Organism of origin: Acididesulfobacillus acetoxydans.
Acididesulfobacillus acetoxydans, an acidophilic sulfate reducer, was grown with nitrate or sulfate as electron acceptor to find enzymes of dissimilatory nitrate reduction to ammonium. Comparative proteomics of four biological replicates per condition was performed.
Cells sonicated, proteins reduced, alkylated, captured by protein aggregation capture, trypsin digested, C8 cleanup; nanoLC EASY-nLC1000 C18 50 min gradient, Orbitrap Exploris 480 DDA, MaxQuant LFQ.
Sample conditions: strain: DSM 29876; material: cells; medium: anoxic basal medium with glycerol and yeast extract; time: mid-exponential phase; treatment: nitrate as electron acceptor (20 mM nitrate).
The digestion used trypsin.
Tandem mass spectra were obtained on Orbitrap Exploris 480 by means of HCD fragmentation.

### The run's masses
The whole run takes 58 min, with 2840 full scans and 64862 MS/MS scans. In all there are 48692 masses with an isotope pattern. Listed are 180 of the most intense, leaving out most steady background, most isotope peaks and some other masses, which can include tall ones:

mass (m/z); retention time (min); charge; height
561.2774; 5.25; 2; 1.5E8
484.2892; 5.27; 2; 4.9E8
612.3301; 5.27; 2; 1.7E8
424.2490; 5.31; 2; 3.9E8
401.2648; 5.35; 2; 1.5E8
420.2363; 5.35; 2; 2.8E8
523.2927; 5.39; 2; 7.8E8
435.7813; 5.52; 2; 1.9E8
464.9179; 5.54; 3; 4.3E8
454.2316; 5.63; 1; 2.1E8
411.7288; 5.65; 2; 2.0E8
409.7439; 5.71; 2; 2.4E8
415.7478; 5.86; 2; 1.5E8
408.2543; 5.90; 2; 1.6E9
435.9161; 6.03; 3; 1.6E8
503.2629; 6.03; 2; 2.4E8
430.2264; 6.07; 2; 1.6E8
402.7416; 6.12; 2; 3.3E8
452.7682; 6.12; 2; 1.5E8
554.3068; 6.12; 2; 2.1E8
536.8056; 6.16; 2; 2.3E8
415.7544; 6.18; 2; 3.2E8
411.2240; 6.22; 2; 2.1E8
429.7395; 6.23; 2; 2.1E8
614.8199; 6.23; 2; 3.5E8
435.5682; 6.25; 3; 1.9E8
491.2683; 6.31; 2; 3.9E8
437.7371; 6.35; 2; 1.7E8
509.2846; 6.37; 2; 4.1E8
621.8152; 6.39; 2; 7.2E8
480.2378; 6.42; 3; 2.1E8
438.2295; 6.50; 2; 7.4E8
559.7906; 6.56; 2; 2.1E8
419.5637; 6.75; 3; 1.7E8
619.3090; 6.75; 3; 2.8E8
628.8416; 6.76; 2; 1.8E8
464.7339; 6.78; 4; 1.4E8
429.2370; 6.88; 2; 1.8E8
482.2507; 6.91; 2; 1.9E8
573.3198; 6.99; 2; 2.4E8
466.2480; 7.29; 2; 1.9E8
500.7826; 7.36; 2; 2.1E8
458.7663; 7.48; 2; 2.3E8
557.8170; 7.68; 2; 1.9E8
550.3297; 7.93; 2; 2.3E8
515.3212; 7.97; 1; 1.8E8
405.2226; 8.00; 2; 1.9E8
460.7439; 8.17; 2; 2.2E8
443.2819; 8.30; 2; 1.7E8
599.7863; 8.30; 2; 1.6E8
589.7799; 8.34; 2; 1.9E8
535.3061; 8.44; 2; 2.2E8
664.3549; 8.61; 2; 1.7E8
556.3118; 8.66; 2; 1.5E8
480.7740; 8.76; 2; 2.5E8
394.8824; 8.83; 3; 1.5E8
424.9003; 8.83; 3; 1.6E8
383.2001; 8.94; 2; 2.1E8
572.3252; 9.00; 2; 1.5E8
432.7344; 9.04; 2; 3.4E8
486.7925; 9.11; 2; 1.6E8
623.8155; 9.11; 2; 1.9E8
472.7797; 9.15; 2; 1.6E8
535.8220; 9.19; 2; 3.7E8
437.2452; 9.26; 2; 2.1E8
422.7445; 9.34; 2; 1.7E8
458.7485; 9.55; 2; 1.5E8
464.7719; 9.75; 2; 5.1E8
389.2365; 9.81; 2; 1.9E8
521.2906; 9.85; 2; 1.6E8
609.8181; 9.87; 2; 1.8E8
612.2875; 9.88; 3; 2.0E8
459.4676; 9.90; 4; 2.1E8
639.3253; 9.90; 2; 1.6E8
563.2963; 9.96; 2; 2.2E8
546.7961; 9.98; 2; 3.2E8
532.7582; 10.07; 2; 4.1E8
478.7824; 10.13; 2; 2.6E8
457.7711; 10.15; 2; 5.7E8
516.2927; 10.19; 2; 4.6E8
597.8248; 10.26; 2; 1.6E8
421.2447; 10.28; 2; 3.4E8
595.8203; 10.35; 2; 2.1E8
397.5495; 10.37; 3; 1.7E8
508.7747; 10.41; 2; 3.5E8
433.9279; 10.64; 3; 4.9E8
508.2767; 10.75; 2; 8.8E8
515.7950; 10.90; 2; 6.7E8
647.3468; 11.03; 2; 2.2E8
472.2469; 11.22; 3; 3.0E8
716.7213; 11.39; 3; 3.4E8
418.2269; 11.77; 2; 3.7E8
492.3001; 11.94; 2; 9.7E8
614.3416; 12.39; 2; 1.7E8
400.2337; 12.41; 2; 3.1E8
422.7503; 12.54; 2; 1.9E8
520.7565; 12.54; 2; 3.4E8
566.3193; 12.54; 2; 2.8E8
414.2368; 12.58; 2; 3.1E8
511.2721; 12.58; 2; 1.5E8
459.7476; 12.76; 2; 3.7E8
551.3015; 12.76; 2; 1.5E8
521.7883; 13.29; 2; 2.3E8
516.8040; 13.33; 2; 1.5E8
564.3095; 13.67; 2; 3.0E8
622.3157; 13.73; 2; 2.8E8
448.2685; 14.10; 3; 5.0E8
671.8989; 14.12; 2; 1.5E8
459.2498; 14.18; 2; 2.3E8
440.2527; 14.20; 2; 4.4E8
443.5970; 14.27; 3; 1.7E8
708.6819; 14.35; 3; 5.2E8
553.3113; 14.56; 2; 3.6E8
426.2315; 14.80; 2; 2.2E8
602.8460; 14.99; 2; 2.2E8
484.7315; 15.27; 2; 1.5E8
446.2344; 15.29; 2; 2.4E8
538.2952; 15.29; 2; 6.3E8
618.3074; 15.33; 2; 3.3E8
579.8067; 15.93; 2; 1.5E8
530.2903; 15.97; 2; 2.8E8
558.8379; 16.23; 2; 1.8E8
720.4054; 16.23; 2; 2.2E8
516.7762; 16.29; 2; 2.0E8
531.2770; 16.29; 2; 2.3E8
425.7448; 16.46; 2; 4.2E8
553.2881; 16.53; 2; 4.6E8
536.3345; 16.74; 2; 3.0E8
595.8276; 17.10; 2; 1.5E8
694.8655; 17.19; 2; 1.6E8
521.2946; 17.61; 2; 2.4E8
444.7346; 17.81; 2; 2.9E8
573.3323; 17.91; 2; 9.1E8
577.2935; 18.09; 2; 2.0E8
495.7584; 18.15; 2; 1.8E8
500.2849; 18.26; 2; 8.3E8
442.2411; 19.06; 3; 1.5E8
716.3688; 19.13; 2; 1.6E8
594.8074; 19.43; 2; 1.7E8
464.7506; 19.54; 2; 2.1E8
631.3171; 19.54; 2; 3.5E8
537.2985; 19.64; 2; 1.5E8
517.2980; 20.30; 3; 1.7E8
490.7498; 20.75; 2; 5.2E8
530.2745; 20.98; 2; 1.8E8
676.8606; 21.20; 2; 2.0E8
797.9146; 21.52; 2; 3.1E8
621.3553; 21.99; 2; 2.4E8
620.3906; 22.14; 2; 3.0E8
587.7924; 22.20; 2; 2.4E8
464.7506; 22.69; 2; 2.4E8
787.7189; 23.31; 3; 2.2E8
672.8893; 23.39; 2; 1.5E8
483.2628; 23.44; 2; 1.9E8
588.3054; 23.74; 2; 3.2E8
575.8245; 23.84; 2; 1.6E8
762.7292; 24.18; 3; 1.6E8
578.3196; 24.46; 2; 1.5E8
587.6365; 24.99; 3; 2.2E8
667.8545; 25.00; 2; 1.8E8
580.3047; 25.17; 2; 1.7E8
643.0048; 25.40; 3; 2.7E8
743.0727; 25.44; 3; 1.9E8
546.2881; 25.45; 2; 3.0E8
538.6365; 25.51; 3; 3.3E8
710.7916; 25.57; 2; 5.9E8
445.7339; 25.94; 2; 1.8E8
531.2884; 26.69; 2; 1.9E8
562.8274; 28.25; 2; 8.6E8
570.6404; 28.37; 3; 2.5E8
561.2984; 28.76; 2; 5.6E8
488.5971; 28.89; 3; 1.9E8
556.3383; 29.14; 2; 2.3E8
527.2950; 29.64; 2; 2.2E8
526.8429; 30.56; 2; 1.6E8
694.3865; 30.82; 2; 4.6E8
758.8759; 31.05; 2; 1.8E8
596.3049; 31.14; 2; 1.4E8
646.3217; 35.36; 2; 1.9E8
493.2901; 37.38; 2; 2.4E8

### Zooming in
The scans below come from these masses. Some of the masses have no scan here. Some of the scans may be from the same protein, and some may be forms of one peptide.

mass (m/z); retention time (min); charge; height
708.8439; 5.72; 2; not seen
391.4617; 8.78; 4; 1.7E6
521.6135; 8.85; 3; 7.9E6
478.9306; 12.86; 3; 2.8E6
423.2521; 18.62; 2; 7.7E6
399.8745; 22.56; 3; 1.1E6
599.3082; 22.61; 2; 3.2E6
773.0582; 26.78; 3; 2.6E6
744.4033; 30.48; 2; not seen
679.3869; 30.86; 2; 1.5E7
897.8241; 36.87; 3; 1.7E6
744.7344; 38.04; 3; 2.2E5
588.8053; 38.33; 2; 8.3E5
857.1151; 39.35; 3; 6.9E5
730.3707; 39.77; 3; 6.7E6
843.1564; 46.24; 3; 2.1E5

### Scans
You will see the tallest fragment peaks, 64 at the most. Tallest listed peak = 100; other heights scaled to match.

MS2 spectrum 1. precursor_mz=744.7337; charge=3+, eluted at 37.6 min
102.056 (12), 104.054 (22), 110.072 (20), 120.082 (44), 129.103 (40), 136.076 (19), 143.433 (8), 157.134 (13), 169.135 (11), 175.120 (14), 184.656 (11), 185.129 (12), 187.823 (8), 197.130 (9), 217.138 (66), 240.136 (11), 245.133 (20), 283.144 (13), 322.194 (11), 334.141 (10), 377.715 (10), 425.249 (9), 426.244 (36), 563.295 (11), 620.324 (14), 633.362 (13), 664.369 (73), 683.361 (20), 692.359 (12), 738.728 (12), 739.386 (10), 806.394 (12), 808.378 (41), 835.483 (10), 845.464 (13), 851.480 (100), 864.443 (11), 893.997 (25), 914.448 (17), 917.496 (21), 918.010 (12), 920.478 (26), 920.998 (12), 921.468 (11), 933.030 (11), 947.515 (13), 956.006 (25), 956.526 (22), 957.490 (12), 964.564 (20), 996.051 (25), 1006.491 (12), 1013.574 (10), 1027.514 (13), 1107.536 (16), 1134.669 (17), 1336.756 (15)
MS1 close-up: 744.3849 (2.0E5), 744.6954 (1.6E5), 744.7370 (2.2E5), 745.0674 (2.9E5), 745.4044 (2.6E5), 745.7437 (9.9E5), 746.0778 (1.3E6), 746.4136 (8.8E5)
Top candidate: unknown

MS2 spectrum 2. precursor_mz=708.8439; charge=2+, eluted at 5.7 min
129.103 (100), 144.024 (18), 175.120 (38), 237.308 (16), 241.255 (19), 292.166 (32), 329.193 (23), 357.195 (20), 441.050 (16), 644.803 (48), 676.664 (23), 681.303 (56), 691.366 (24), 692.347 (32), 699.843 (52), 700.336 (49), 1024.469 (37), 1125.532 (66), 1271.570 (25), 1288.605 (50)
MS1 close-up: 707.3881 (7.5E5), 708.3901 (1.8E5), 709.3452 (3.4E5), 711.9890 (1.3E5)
Top candidate: KYTYEERENGK
Assignment confidence: 90%
Matched peaks: 129.103 [y1-H2O+]; 292.166 [b2+]; 644.803 [y10++]; 699.843 [parent-H2O++]; 700.336 [parent-NH3++]; 1024.469 [y8+]; 1125.532 [y9+]; 1271.570 [y10-NH3+]; 1288.605 [y10+]

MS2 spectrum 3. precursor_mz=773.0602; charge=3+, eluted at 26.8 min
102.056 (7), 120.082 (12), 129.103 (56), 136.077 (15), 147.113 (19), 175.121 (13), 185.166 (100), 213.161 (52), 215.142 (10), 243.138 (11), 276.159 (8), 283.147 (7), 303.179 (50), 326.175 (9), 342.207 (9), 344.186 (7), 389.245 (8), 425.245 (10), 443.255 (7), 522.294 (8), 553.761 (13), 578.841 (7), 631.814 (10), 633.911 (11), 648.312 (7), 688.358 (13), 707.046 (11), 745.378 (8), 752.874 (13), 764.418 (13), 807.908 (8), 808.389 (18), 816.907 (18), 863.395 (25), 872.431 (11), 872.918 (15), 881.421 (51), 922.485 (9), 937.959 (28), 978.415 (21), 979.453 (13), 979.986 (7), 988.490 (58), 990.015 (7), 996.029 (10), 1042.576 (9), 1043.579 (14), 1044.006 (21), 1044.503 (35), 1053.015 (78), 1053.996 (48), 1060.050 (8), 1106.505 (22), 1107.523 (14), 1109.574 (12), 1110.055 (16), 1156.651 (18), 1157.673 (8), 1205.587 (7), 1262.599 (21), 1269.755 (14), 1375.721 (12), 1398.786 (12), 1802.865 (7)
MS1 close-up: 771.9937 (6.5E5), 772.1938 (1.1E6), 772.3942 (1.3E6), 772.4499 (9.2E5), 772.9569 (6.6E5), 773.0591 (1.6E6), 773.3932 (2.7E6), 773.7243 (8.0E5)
Top candidate: VLETIEQELGVKDGGTTEDQR
Assignment confidence: 99%
Matched peaks: 102.056 [imm. E]; 175.121 [y1+]; 185.166 [a2+]; 213.161 [b2+]; 215.142 [int(TI)]; 243.138 [int(LE)]; 303.179 [y2+]; 326.175 [int(LET-H2O)]; 342.207 [b3+]; 344.186 [int(LET)]; 425.245 [b4-H2O+]; 443.255 [b4+]; 553.761 [y10++]; 631.814 [y12++]; 648.312 [y5+]; 688.358 [y13++]; 752.874 [y14++]; 807.908 [y15-H2O++]; 808.389 [y15-NH3++]; 816.907 [y15++]; 863.395 [y8+]; 872.431 [y16-H2O++]; 872.918 [y16-NH3++]; 881.421 [y16++]; 937.959 [y17++]; 978.415 [y9+]; 979.986 [y18-NH3++]; 988.490 [y18++]; 1044.006 [y19-H2O++]; 1044.503 [y19-NH3++]; 1053.015 [y19++]; 1106.505 [y10+]; 1109.574 [y20++]; 1205.587 [y11+]; 1262.599 [y12+]; 1375.721 [y13+]

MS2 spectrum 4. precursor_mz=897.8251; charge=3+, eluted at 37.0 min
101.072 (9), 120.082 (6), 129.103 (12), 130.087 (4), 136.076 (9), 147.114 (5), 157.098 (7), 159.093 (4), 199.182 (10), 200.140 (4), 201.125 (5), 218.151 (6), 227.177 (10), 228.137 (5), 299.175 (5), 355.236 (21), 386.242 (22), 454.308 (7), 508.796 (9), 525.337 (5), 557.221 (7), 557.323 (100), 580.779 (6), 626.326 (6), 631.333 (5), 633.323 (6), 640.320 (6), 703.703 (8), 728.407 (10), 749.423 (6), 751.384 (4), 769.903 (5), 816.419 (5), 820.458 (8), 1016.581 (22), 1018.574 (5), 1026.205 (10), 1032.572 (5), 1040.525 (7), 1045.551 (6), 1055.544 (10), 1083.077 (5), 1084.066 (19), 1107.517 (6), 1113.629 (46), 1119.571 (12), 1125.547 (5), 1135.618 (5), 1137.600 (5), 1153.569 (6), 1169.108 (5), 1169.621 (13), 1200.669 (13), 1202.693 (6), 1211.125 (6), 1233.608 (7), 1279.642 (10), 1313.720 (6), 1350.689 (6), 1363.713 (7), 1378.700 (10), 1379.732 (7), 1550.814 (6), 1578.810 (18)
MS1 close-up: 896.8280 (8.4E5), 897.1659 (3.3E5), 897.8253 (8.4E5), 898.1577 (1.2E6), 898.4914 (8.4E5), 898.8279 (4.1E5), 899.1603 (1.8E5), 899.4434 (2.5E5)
Top candidate: GLLAVADGMGGHLAGEVAARMALAQLAK
Assignment confidence: 60%
Matched peaks: 101.072 [imm. Q]; 129.103 [y1-H2O+]; 130.087 [y1-NH3+]; 147.114 [y1+]; 200.140 [y2-H2O+]; 201.125 [y2-NH3+]; 218.151 [y2+]; 355.236 [b4+]; 454.308 [b5+]; 525.337 [b6+]; 1084.066 [y22++]; 1119.571 [y23++]; 1169.108 [y24++]

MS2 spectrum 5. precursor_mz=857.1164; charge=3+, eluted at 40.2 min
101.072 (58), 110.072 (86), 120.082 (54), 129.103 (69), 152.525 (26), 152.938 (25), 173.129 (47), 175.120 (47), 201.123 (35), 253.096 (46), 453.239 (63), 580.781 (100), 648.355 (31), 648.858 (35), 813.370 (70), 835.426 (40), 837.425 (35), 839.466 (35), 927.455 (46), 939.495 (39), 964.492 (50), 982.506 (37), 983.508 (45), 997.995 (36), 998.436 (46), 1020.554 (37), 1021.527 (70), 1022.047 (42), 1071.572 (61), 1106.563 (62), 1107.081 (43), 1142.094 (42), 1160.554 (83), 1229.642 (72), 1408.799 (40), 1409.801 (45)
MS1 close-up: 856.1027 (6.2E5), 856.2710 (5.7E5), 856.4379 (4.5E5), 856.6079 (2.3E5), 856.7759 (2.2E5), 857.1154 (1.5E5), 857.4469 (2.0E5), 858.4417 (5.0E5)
Top candidate: no reliable match

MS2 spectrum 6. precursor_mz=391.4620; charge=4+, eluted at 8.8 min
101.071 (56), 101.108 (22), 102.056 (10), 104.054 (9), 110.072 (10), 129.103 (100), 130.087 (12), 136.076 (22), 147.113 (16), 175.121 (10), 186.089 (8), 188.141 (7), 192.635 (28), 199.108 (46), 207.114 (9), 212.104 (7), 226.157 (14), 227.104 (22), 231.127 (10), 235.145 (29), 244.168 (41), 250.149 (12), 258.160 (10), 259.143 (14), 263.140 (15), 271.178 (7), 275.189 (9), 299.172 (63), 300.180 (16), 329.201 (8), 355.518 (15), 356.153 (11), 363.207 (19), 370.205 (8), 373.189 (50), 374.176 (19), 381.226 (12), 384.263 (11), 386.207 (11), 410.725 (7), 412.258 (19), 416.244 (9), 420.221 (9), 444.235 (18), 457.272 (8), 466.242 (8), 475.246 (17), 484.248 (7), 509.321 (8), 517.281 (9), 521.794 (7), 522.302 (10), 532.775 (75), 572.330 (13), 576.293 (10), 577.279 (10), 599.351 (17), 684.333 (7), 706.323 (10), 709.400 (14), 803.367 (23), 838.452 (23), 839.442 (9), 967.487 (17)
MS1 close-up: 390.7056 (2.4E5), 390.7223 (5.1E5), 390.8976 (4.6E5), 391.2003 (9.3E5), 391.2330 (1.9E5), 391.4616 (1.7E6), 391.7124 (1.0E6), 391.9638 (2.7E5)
Top candidate: LGQISPEEAEKHPK
Assignment confidence: 99%
Matched peaks: 101.071 [imm. Q]; 101.108 [imm. K]; 102.056 [imm. E]; 110.072 [imm. H]; 129.103 [y1-H2O+]; 130.087 [y1-NH3+]; 147.113 [y1+]; 226.157 [y2-H2O+]; 244.168 [y2+]; 271.178 [a3+]; 299.172 [b3+]; 355.518 [y9+++]; 381.226 [y3+]; 384.263 [a4+]; 386.207 [int(GQIS)]; 410.725 [y7-H2O++]; 412.258 [b4+]; 466.242 [int(AEKH)]; 475.246 [y8-H2O++]; 484.248 [y8++]; 509.321 [y4+]; 532.775 [y9++]; 576.293 [y10++]; 709.400 [y6+]; 838.452 [y7+]; 967.487 [y8+]

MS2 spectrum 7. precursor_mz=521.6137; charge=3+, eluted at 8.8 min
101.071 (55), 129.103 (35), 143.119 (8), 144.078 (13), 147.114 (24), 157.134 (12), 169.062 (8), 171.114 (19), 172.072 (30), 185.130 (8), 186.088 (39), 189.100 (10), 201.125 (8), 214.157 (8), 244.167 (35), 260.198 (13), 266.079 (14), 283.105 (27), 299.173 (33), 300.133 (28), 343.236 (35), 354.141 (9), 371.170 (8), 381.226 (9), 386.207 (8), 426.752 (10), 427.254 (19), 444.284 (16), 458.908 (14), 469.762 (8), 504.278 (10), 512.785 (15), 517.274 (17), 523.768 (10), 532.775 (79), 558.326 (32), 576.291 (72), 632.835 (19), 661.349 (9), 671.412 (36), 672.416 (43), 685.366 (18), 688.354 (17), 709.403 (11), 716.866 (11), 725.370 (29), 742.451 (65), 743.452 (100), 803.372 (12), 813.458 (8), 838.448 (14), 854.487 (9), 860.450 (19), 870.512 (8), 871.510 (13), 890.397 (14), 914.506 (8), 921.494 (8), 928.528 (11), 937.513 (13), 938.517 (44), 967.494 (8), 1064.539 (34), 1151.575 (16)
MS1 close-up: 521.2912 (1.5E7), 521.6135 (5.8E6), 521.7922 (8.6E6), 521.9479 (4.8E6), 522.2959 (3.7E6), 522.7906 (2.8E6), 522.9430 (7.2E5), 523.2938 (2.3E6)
Same neutral mass as scan 6, at another charge and at about the same time. Shared peaks include that scan's y1+, y2+, y3+, y6+, y7+, y8+, y9++ and y10++.
Top candidate: LGQISPEEAEKHPK
Assignment confidence: 99%
Matched peaks: 101.071 [imm. Q]; 129.103 [y1-H2O+]; 143.119 [a2+]; 147.114 [y1+]; 171.114 [b2+]; 244.167 [y2+]; 299.173 [b3+]; 381.226 [y3+]; 386.207 [int(GQIS)]; 523.768 [y9-H2O++]; 532.775 [y9++]; 576.291 [y10++]; 632.835 [y11++]; 688.354 [y12-NH3++]; 709.403 [y6+]; 716.866 [y13-NH3++]; 838.448 [y7+]; 967.494 [y8+]; 1064.539 [y9+]; 1151.575 [y10+]

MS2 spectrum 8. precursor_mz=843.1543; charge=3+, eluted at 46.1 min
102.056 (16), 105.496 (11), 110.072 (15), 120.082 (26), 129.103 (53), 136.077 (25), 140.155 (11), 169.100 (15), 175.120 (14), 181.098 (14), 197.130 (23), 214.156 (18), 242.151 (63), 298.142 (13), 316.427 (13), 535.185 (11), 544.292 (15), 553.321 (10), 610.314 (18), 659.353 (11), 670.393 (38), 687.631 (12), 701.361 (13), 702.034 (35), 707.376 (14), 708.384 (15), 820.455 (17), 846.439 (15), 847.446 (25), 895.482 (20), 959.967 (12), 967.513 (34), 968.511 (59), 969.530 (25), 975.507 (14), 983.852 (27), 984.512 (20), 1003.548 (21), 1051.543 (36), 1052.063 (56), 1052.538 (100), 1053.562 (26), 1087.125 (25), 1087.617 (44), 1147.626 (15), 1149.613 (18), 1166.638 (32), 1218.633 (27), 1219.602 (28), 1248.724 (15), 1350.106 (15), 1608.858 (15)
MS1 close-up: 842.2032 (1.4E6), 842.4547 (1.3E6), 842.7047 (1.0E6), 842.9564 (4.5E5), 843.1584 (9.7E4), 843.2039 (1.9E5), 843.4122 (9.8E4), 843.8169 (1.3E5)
Top candidate: GALIPVLQKAQEIYGYLPADVLR
Assignment confidence: 90%
Matched peaks: 102.056 [imm. E]; 136.077 [imm. Y]; 175.120 [y1+]; 214.156 [a3+]; 242.151 [b3+]; 670.393 [y6+]; 969.530 [b18-NH3++]; 1003.548 [y9+]; 1087.125 [y19++]; 1087.617 [y19++ isotope]; 1149.613 [y10-NH3+]; 1166.638 [y10+]; 1248.724 [b12+]

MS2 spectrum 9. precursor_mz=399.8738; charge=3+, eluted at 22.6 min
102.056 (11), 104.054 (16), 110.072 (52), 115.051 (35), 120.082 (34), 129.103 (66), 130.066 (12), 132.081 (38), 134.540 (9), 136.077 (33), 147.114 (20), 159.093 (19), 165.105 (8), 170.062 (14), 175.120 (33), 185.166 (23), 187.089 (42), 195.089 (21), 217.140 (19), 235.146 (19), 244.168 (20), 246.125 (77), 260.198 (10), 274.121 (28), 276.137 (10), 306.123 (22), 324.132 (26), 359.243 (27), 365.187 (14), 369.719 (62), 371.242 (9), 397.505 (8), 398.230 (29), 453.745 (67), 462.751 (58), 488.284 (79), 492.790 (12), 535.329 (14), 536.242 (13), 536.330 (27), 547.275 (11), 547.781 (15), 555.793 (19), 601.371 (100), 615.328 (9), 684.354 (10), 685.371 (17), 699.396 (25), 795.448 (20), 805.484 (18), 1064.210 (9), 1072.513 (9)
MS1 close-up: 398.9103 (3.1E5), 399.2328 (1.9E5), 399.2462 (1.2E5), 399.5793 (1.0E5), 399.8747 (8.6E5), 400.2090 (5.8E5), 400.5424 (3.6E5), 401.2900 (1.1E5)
Top candidate: SWEGHLEALR
Assignment confidence: 99%
Matched peaks: 102.056 [imm. E]; 110.072 [imm. H]; 159.093 [imm. W]; 175.120 [y1+]; 195.089 [int(GH)]; 246.125 [a2+]; 274.121 [b2+]; 306.123 [int(EGH-H2O)]; 324.132 [int(EGH)]; 359.243 [y3+]; 369.719 [y6++]; 398.230 [y7++]; 453.745 [y8-H2O++]; 462.751 [y8++]; 488.284 [y4+]; 547.275 [y9-NH3++]; 547.781 [y9-NH3++ isotope]; 555.793 [y9++]; 601.371 [y5+]; 795.448 [y7+]

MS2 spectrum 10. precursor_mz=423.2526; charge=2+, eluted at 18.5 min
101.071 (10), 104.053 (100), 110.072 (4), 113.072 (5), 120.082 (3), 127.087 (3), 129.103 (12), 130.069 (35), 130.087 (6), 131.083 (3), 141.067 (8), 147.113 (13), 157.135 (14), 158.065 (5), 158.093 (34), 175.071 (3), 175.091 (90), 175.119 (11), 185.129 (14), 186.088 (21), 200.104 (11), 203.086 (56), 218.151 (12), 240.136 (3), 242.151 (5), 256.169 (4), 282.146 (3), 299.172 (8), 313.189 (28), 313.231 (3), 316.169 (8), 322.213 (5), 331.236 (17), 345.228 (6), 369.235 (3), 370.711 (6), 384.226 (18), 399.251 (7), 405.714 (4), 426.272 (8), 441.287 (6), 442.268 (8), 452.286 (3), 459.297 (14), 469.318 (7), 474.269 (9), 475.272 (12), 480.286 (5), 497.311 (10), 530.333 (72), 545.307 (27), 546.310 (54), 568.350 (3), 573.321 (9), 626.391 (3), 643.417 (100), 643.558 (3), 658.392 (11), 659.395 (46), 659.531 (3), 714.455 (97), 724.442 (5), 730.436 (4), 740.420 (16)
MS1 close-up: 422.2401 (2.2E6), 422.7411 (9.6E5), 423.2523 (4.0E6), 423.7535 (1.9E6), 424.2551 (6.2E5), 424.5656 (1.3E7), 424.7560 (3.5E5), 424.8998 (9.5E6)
Top candidate: MALAQLAK
Assignment confidence: 99%
Matched peaks: 101.071 [imm. Q]; 104.053 [imm. M]; 129.103 [y1-H2O+]; 130.087 [y1-NH3+]; 147.113 [y1+]; 157.135 [int(AL-CO)]; 175.091 [a2+]; 185.129 [int(AL)]; 200.104 [int(AQ)]; 203.086 [b2+]; 218.151 [y2+]; 242.151 [int(QL)]; 256.169 [int(ALA)]; 313.189 [int(LAQ)]; 316.169 [b3+]; 322.213 [y6++]; 331.236 [y3+]; 384.226 [int(ALAQ)]; 426.272 [int(LAQL)]; 441.287 [y4-H2O+]; 442.268 [y4-NH3+]; 459.297 [y4+]; 530.333 [y5+]; 626.391 [y6-NH3+]; 643.417 [y6+]; 714.455 [y7+]

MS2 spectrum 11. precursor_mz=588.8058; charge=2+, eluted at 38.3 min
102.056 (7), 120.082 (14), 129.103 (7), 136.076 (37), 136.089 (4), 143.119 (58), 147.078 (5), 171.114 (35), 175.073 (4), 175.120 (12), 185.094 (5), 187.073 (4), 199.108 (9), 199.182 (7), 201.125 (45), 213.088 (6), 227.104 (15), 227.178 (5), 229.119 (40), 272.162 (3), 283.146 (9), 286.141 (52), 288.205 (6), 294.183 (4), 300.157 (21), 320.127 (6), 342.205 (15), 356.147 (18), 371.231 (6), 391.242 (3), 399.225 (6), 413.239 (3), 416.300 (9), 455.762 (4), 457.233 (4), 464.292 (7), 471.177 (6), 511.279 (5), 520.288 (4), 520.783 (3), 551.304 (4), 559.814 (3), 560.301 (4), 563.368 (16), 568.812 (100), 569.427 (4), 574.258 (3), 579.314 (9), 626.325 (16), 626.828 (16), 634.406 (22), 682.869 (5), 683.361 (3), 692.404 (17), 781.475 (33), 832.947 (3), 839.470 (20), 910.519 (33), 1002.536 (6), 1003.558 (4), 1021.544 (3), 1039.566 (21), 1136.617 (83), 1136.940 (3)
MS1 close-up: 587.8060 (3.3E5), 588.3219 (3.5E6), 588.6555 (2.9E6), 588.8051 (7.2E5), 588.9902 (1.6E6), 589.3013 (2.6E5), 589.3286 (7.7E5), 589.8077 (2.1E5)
Top candidate: SSYFLDGLFK
Assignment confidence: 90%
Matched peaks: 120.082 [imm. F]; 129.103 [y1-H2O+]; 136.076 [imm. Y]; 147.078 [a2+]; 175.073 [b2+]; 294.183 [y2+]; 320.127 [b3-H2O+]; 464.292 [y4+]; 579.314 [y5+]; 692.404 [y6+]; 839.470 [y7+]; 1002.536 [y8+]
Another precursor seems to contribute: VADLLDPEEFAFKLR [z=3] - 171.114 [b2+]; 175.120 [y1+]; 286.141 [b3+]; 288.205 [y2+]; 399.225 [b4+]; 416.300 [y3+]; 563.368 [y4+]; 634.406 [y5+]; 781.475 [y6+]; 910.519 [y7+]; 1039.566 [y8+]; 1136.617 [y9+]

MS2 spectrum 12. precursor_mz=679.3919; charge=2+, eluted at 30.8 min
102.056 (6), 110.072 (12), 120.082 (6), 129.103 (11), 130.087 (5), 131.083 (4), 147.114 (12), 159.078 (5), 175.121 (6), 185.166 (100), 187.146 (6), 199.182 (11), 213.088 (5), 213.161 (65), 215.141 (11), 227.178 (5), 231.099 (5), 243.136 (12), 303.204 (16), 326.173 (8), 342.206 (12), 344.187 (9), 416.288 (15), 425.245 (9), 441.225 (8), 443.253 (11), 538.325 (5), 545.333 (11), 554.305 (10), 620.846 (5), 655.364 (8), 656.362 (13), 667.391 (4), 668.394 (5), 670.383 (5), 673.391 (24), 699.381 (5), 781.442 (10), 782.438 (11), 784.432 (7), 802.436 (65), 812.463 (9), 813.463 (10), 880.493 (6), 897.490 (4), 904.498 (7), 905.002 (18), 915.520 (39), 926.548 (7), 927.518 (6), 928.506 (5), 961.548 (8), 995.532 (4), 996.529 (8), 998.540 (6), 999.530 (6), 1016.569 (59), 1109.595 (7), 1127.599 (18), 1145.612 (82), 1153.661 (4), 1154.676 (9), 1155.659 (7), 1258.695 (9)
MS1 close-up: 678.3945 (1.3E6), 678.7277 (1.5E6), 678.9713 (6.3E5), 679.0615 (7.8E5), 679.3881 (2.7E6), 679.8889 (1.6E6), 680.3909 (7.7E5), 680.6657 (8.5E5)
Against scan 3, the neutral mass is about 959.39 Da lighter. The peaks in common include that scan's b2+, b3+ and b4+. Shifted by that mass: that scan's y10+ to 147.114 (y1+ here), y12+ to 303.204 (y3+ here).
Top candidate: VLETIEQELGVK
Assignment confidence: 90%
Matched peaks: 102.056 [imm. E]; 129.103 [y1-H2O+]; 130.087 [y1-NH3+]; 147.114 [y1+]; 185.166 [a2+]; 187.146 [int(TI-CO)]; 213.088 [int(ET-H2O)]; 213.161 [b2+]; 215.141 [int(TI)]; 231.099 [int(ET)]; 243.136 [int(LE)]; 303.204 [y3+]; 326.173 [int(LET-H2O)]; 342.206 [b3+]; 344.187 [int(LET)]; 416.288 [y4+]; 425.245 [b4-H2O+]; 443.253 [b4+]; 538.325 [b5-H2O+]; 545.333 [y5+]; 620.846 [y11-H2O++]; 656.362 [y6-NH3+]; 670.383 [parent-H2O++]; 673.391 [y6+]; 784.432 [y7-H2O+]; 802.436 [y7+]; 915.520 [y8+]; 1016.569 [y9+]; 1127.599 [y10-H2O+]; 1145.612 [y10+]; 1258.695 [y11+]
Another precursor seems to contribute: ILSDRNLLLDVNLIHER [z=3] - 175.121 [y1+]; 227.178 [b2+]; 441.225 [y3+]; 554.305 [y4+]; 667.391 [y5+]; 699.381 [b6+]; 781.442 [y6+]; 812.463 [b7+]; 995.532 [y8+]; 1153.661 [b10+]

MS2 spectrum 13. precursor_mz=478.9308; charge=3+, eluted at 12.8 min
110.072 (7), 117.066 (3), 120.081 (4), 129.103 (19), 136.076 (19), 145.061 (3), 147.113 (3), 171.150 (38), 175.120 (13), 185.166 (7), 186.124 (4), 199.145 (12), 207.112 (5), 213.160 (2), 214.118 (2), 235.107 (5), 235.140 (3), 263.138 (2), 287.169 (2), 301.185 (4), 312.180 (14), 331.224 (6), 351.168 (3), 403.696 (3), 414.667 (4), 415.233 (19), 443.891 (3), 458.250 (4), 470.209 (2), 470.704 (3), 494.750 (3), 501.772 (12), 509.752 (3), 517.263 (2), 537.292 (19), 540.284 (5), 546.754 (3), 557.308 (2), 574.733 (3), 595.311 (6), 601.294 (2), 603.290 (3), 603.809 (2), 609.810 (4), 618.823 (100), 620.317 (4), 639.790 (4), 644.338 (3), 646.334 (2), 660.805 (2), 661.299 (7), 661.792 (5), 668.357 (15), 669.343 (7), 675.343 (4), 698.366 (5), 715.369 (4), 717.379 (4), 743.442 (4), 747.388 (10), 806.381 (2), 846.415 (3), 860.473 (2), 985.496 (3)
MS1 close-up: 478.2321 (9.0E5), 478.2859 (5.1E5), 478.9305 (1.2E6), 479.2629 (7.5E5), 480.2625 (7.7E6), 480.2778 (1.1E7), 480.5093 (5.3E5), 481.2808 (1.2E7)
Top candidate: VVYASSLASPERR
Assignment confidence: 99%
Matched peaks: 136.076 [imm. Y]; 171.150 [a2+]; 175.120 [y1+]; 199.145 [b2+]; 207.112 [int(YA-CO)]; 235.107 [int(YA)]; 263.138 [int(VY)]; 331.224 [y2+]; 415.233 [b4-H2O+]; 501.772 [y9++]; 537.292 [y10++]; 618.823 [y11++]; 668.357 [y12++]; 698.366 [y6-NH3+]

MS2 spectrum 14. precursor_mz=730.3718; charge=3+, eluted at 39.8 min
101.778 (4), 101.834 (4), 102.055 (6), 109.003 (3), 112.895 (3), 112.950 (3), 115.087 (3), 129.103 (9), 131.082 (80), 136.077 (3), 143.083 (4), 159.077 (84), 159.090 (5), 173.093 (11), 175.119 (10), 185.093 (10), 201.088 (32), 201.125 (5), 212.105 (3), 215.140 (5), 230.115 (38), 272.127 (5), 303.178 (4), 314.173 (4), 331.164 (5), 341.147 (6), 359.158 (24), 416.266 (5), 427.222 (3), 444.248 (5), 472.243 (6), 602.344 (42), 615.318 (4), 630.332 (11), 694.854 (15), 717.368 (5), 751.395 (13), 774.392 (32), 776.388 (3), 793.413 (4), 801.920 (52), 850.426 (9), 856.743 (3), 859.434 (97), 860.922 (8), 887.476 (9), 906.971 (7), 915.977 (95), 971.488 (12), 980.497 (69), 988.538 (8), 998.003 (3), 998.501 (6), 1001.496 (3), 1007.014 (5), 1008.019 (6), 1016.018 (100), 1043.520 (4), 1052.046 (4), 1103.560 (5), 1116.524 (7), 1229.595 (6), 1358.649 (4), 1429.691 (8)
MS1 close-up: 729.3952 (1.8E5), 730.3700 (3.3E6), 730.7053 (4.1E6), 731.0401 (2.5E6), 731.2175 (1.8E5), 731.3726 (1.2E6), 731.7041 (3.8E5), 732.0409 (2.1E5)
Top candidate: SAAELDTLERDTLGDWLQR
Assignment confidence: 99%
Matched peaks: 102.055 [imm. E]; 115.087 [int(AA-CO)]; 131.082 [a2+]; 143.083 [int(AA)]; 159.077 [b2+]; 159.090 [imm. W]; 173.093 [int(AE-CO)]; 175.119 [y1+]; 201.088 [int(AE)]; 212.105 [b3-H2O+]; 215.140 [int(TL)]; 230.115 [b3+]; 272.127 [int(AAE)]; 303.178 [y2+]; 314.173 [int(AEL)]; 331.164 [a4+]; 341.147 [b4-H2O+]; 359.158 [b4+]; 416.266 [y3+]; 444.248 [y7++]; 472.243 [b5+]; 602.344 [y4+]; 630.332 [y10++]; 694.854 [y11++]; 717.368 [y5+]; 751.395 [y12++]; 774.392 [y6+]; 793.413 [y13-NH3++]; 801.920 [y13++]; 850.426 [y14-H2O++]; 859.434 [y14++]; 887.476 [y7+]; 906.971 [y15-H2O++]; 915.977 [y15++]; 980.497 [y16++]; 1007.014 [y17-H2O++]; 1016.018 [y17++]; 1103.560 [y9+]

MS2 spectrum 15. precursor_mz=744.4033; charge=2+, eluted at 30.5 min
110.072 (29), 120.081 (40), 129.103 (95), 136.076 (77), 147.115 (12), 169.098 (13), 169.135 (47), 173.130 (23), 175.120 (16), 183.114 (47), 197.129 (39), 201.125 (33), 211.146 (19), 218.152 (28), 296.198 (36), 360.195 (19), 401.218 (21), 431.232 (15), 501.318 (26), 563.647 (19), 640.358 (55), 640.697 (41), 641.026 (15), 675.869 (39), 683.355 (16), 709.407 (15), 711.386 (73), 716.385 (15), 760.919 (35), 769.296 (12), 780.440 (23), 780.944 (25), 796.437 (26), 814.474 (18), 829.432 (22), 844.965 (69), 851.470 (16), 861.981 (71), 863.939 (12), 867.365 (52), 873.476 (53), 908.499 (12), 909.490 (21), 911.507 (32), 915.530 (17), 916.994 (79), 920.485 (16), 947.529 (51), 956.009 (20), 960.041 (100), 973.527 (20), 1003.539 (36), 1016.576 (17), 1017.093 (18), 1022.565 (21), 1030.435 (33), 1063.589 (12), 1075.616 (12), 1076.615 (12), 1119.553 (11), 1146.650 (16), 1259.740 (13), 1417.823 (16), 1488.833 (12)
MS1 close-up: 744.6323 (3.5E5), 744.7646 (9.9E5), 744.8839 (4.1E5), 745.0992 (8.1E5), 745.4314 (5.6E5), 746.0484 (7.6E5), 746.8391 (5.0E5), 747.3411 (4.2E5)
Top candidate: no peptide assigned

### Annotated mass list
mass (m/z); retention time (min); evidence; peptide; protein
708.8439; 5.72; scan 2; KYTYEERENGK; Fructose-like permease IIC component 2 (A0A8S0WLP1)
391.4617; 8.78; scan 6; LGQISPEEAEKHPK; Phosphoprotein phosphatase (A0A8S0Y458)
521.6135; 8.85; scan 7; LGQISPEEAEKHPK; Phosphoprotein phosphatase (A0A8S0Y458)
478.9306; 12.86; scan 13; VVYASSLASPERR; Phosphoprotein phosphatase (A0A8S0Y458)
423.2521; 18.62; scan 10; MALAQLAK; Phosphoprotein phosphatase (A0A8S0Y458)
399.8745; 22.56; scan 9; SWEGHLEALR; Phosphoprotein phosphatase (A0A8S0Y458)
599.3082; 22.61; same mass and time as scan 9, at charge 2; SWEGHLEALR; Phosphoprotein phosphatase (A0A8S0Y458)
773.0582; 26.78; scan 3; VLETIEQELGVKDGGTTEDQR; NADH-quinone oxidoreductase subunit E-like (A0A8S0WX46)
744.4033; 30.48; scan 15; unlabelled; -
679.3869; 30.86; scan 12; VLETIEQELGVK; NADH-quinone oxidoreductase subunit E-like (A0A8S0WX46)
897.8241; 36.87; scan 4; GLLAVADGMGGHLAGEVAARMALAQLAK (uncertain); Phosphoprotein phosphatase (A0A8S0Y458), if the peptide is right
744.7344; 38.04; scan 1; unlabelled; -
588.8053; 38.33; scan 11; SSYFLDGLFK; Fructose-like permease IIC component 2 (A0A8S0WLP1)
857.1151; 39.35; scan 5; unlabelled; -
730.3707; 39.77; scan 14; SAAELDTLERDTLGDWLQR; Phosphoprotein phosphatase (A0A8S0Y458)
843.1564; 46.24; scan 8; GALIPVLQKAQEIYGYLPADVLR; NADH-quinone oxidoreductase subunit E-like (A0A8S0WX46)

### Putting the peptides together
- Scans 2 and 11: 2 peptides of Fructose-like permease IIC component 2 (DEACI_0754, A0A8S0WLP1). These scans cover residues 48-57 and 238-248 of its 355 residues.
- Scans 3, 8 and 12: 3 peptides of NADH-quinone oxidoreductase subunit E-like (DEACI_0616, A0A8S0WX46). These scans cover residues 28-50 and 99-119 of its 160 residues.
- Scans 6, 7, 9, 10, 13 and 14: 5 peptides of Phosphoprotein phosphatase (DEACI_0836, A0A8S0Y458). These scans cover residues 47-73, 81-93, 143-156 and 210-219 of its 239 residues. Scan 4 may belong here too.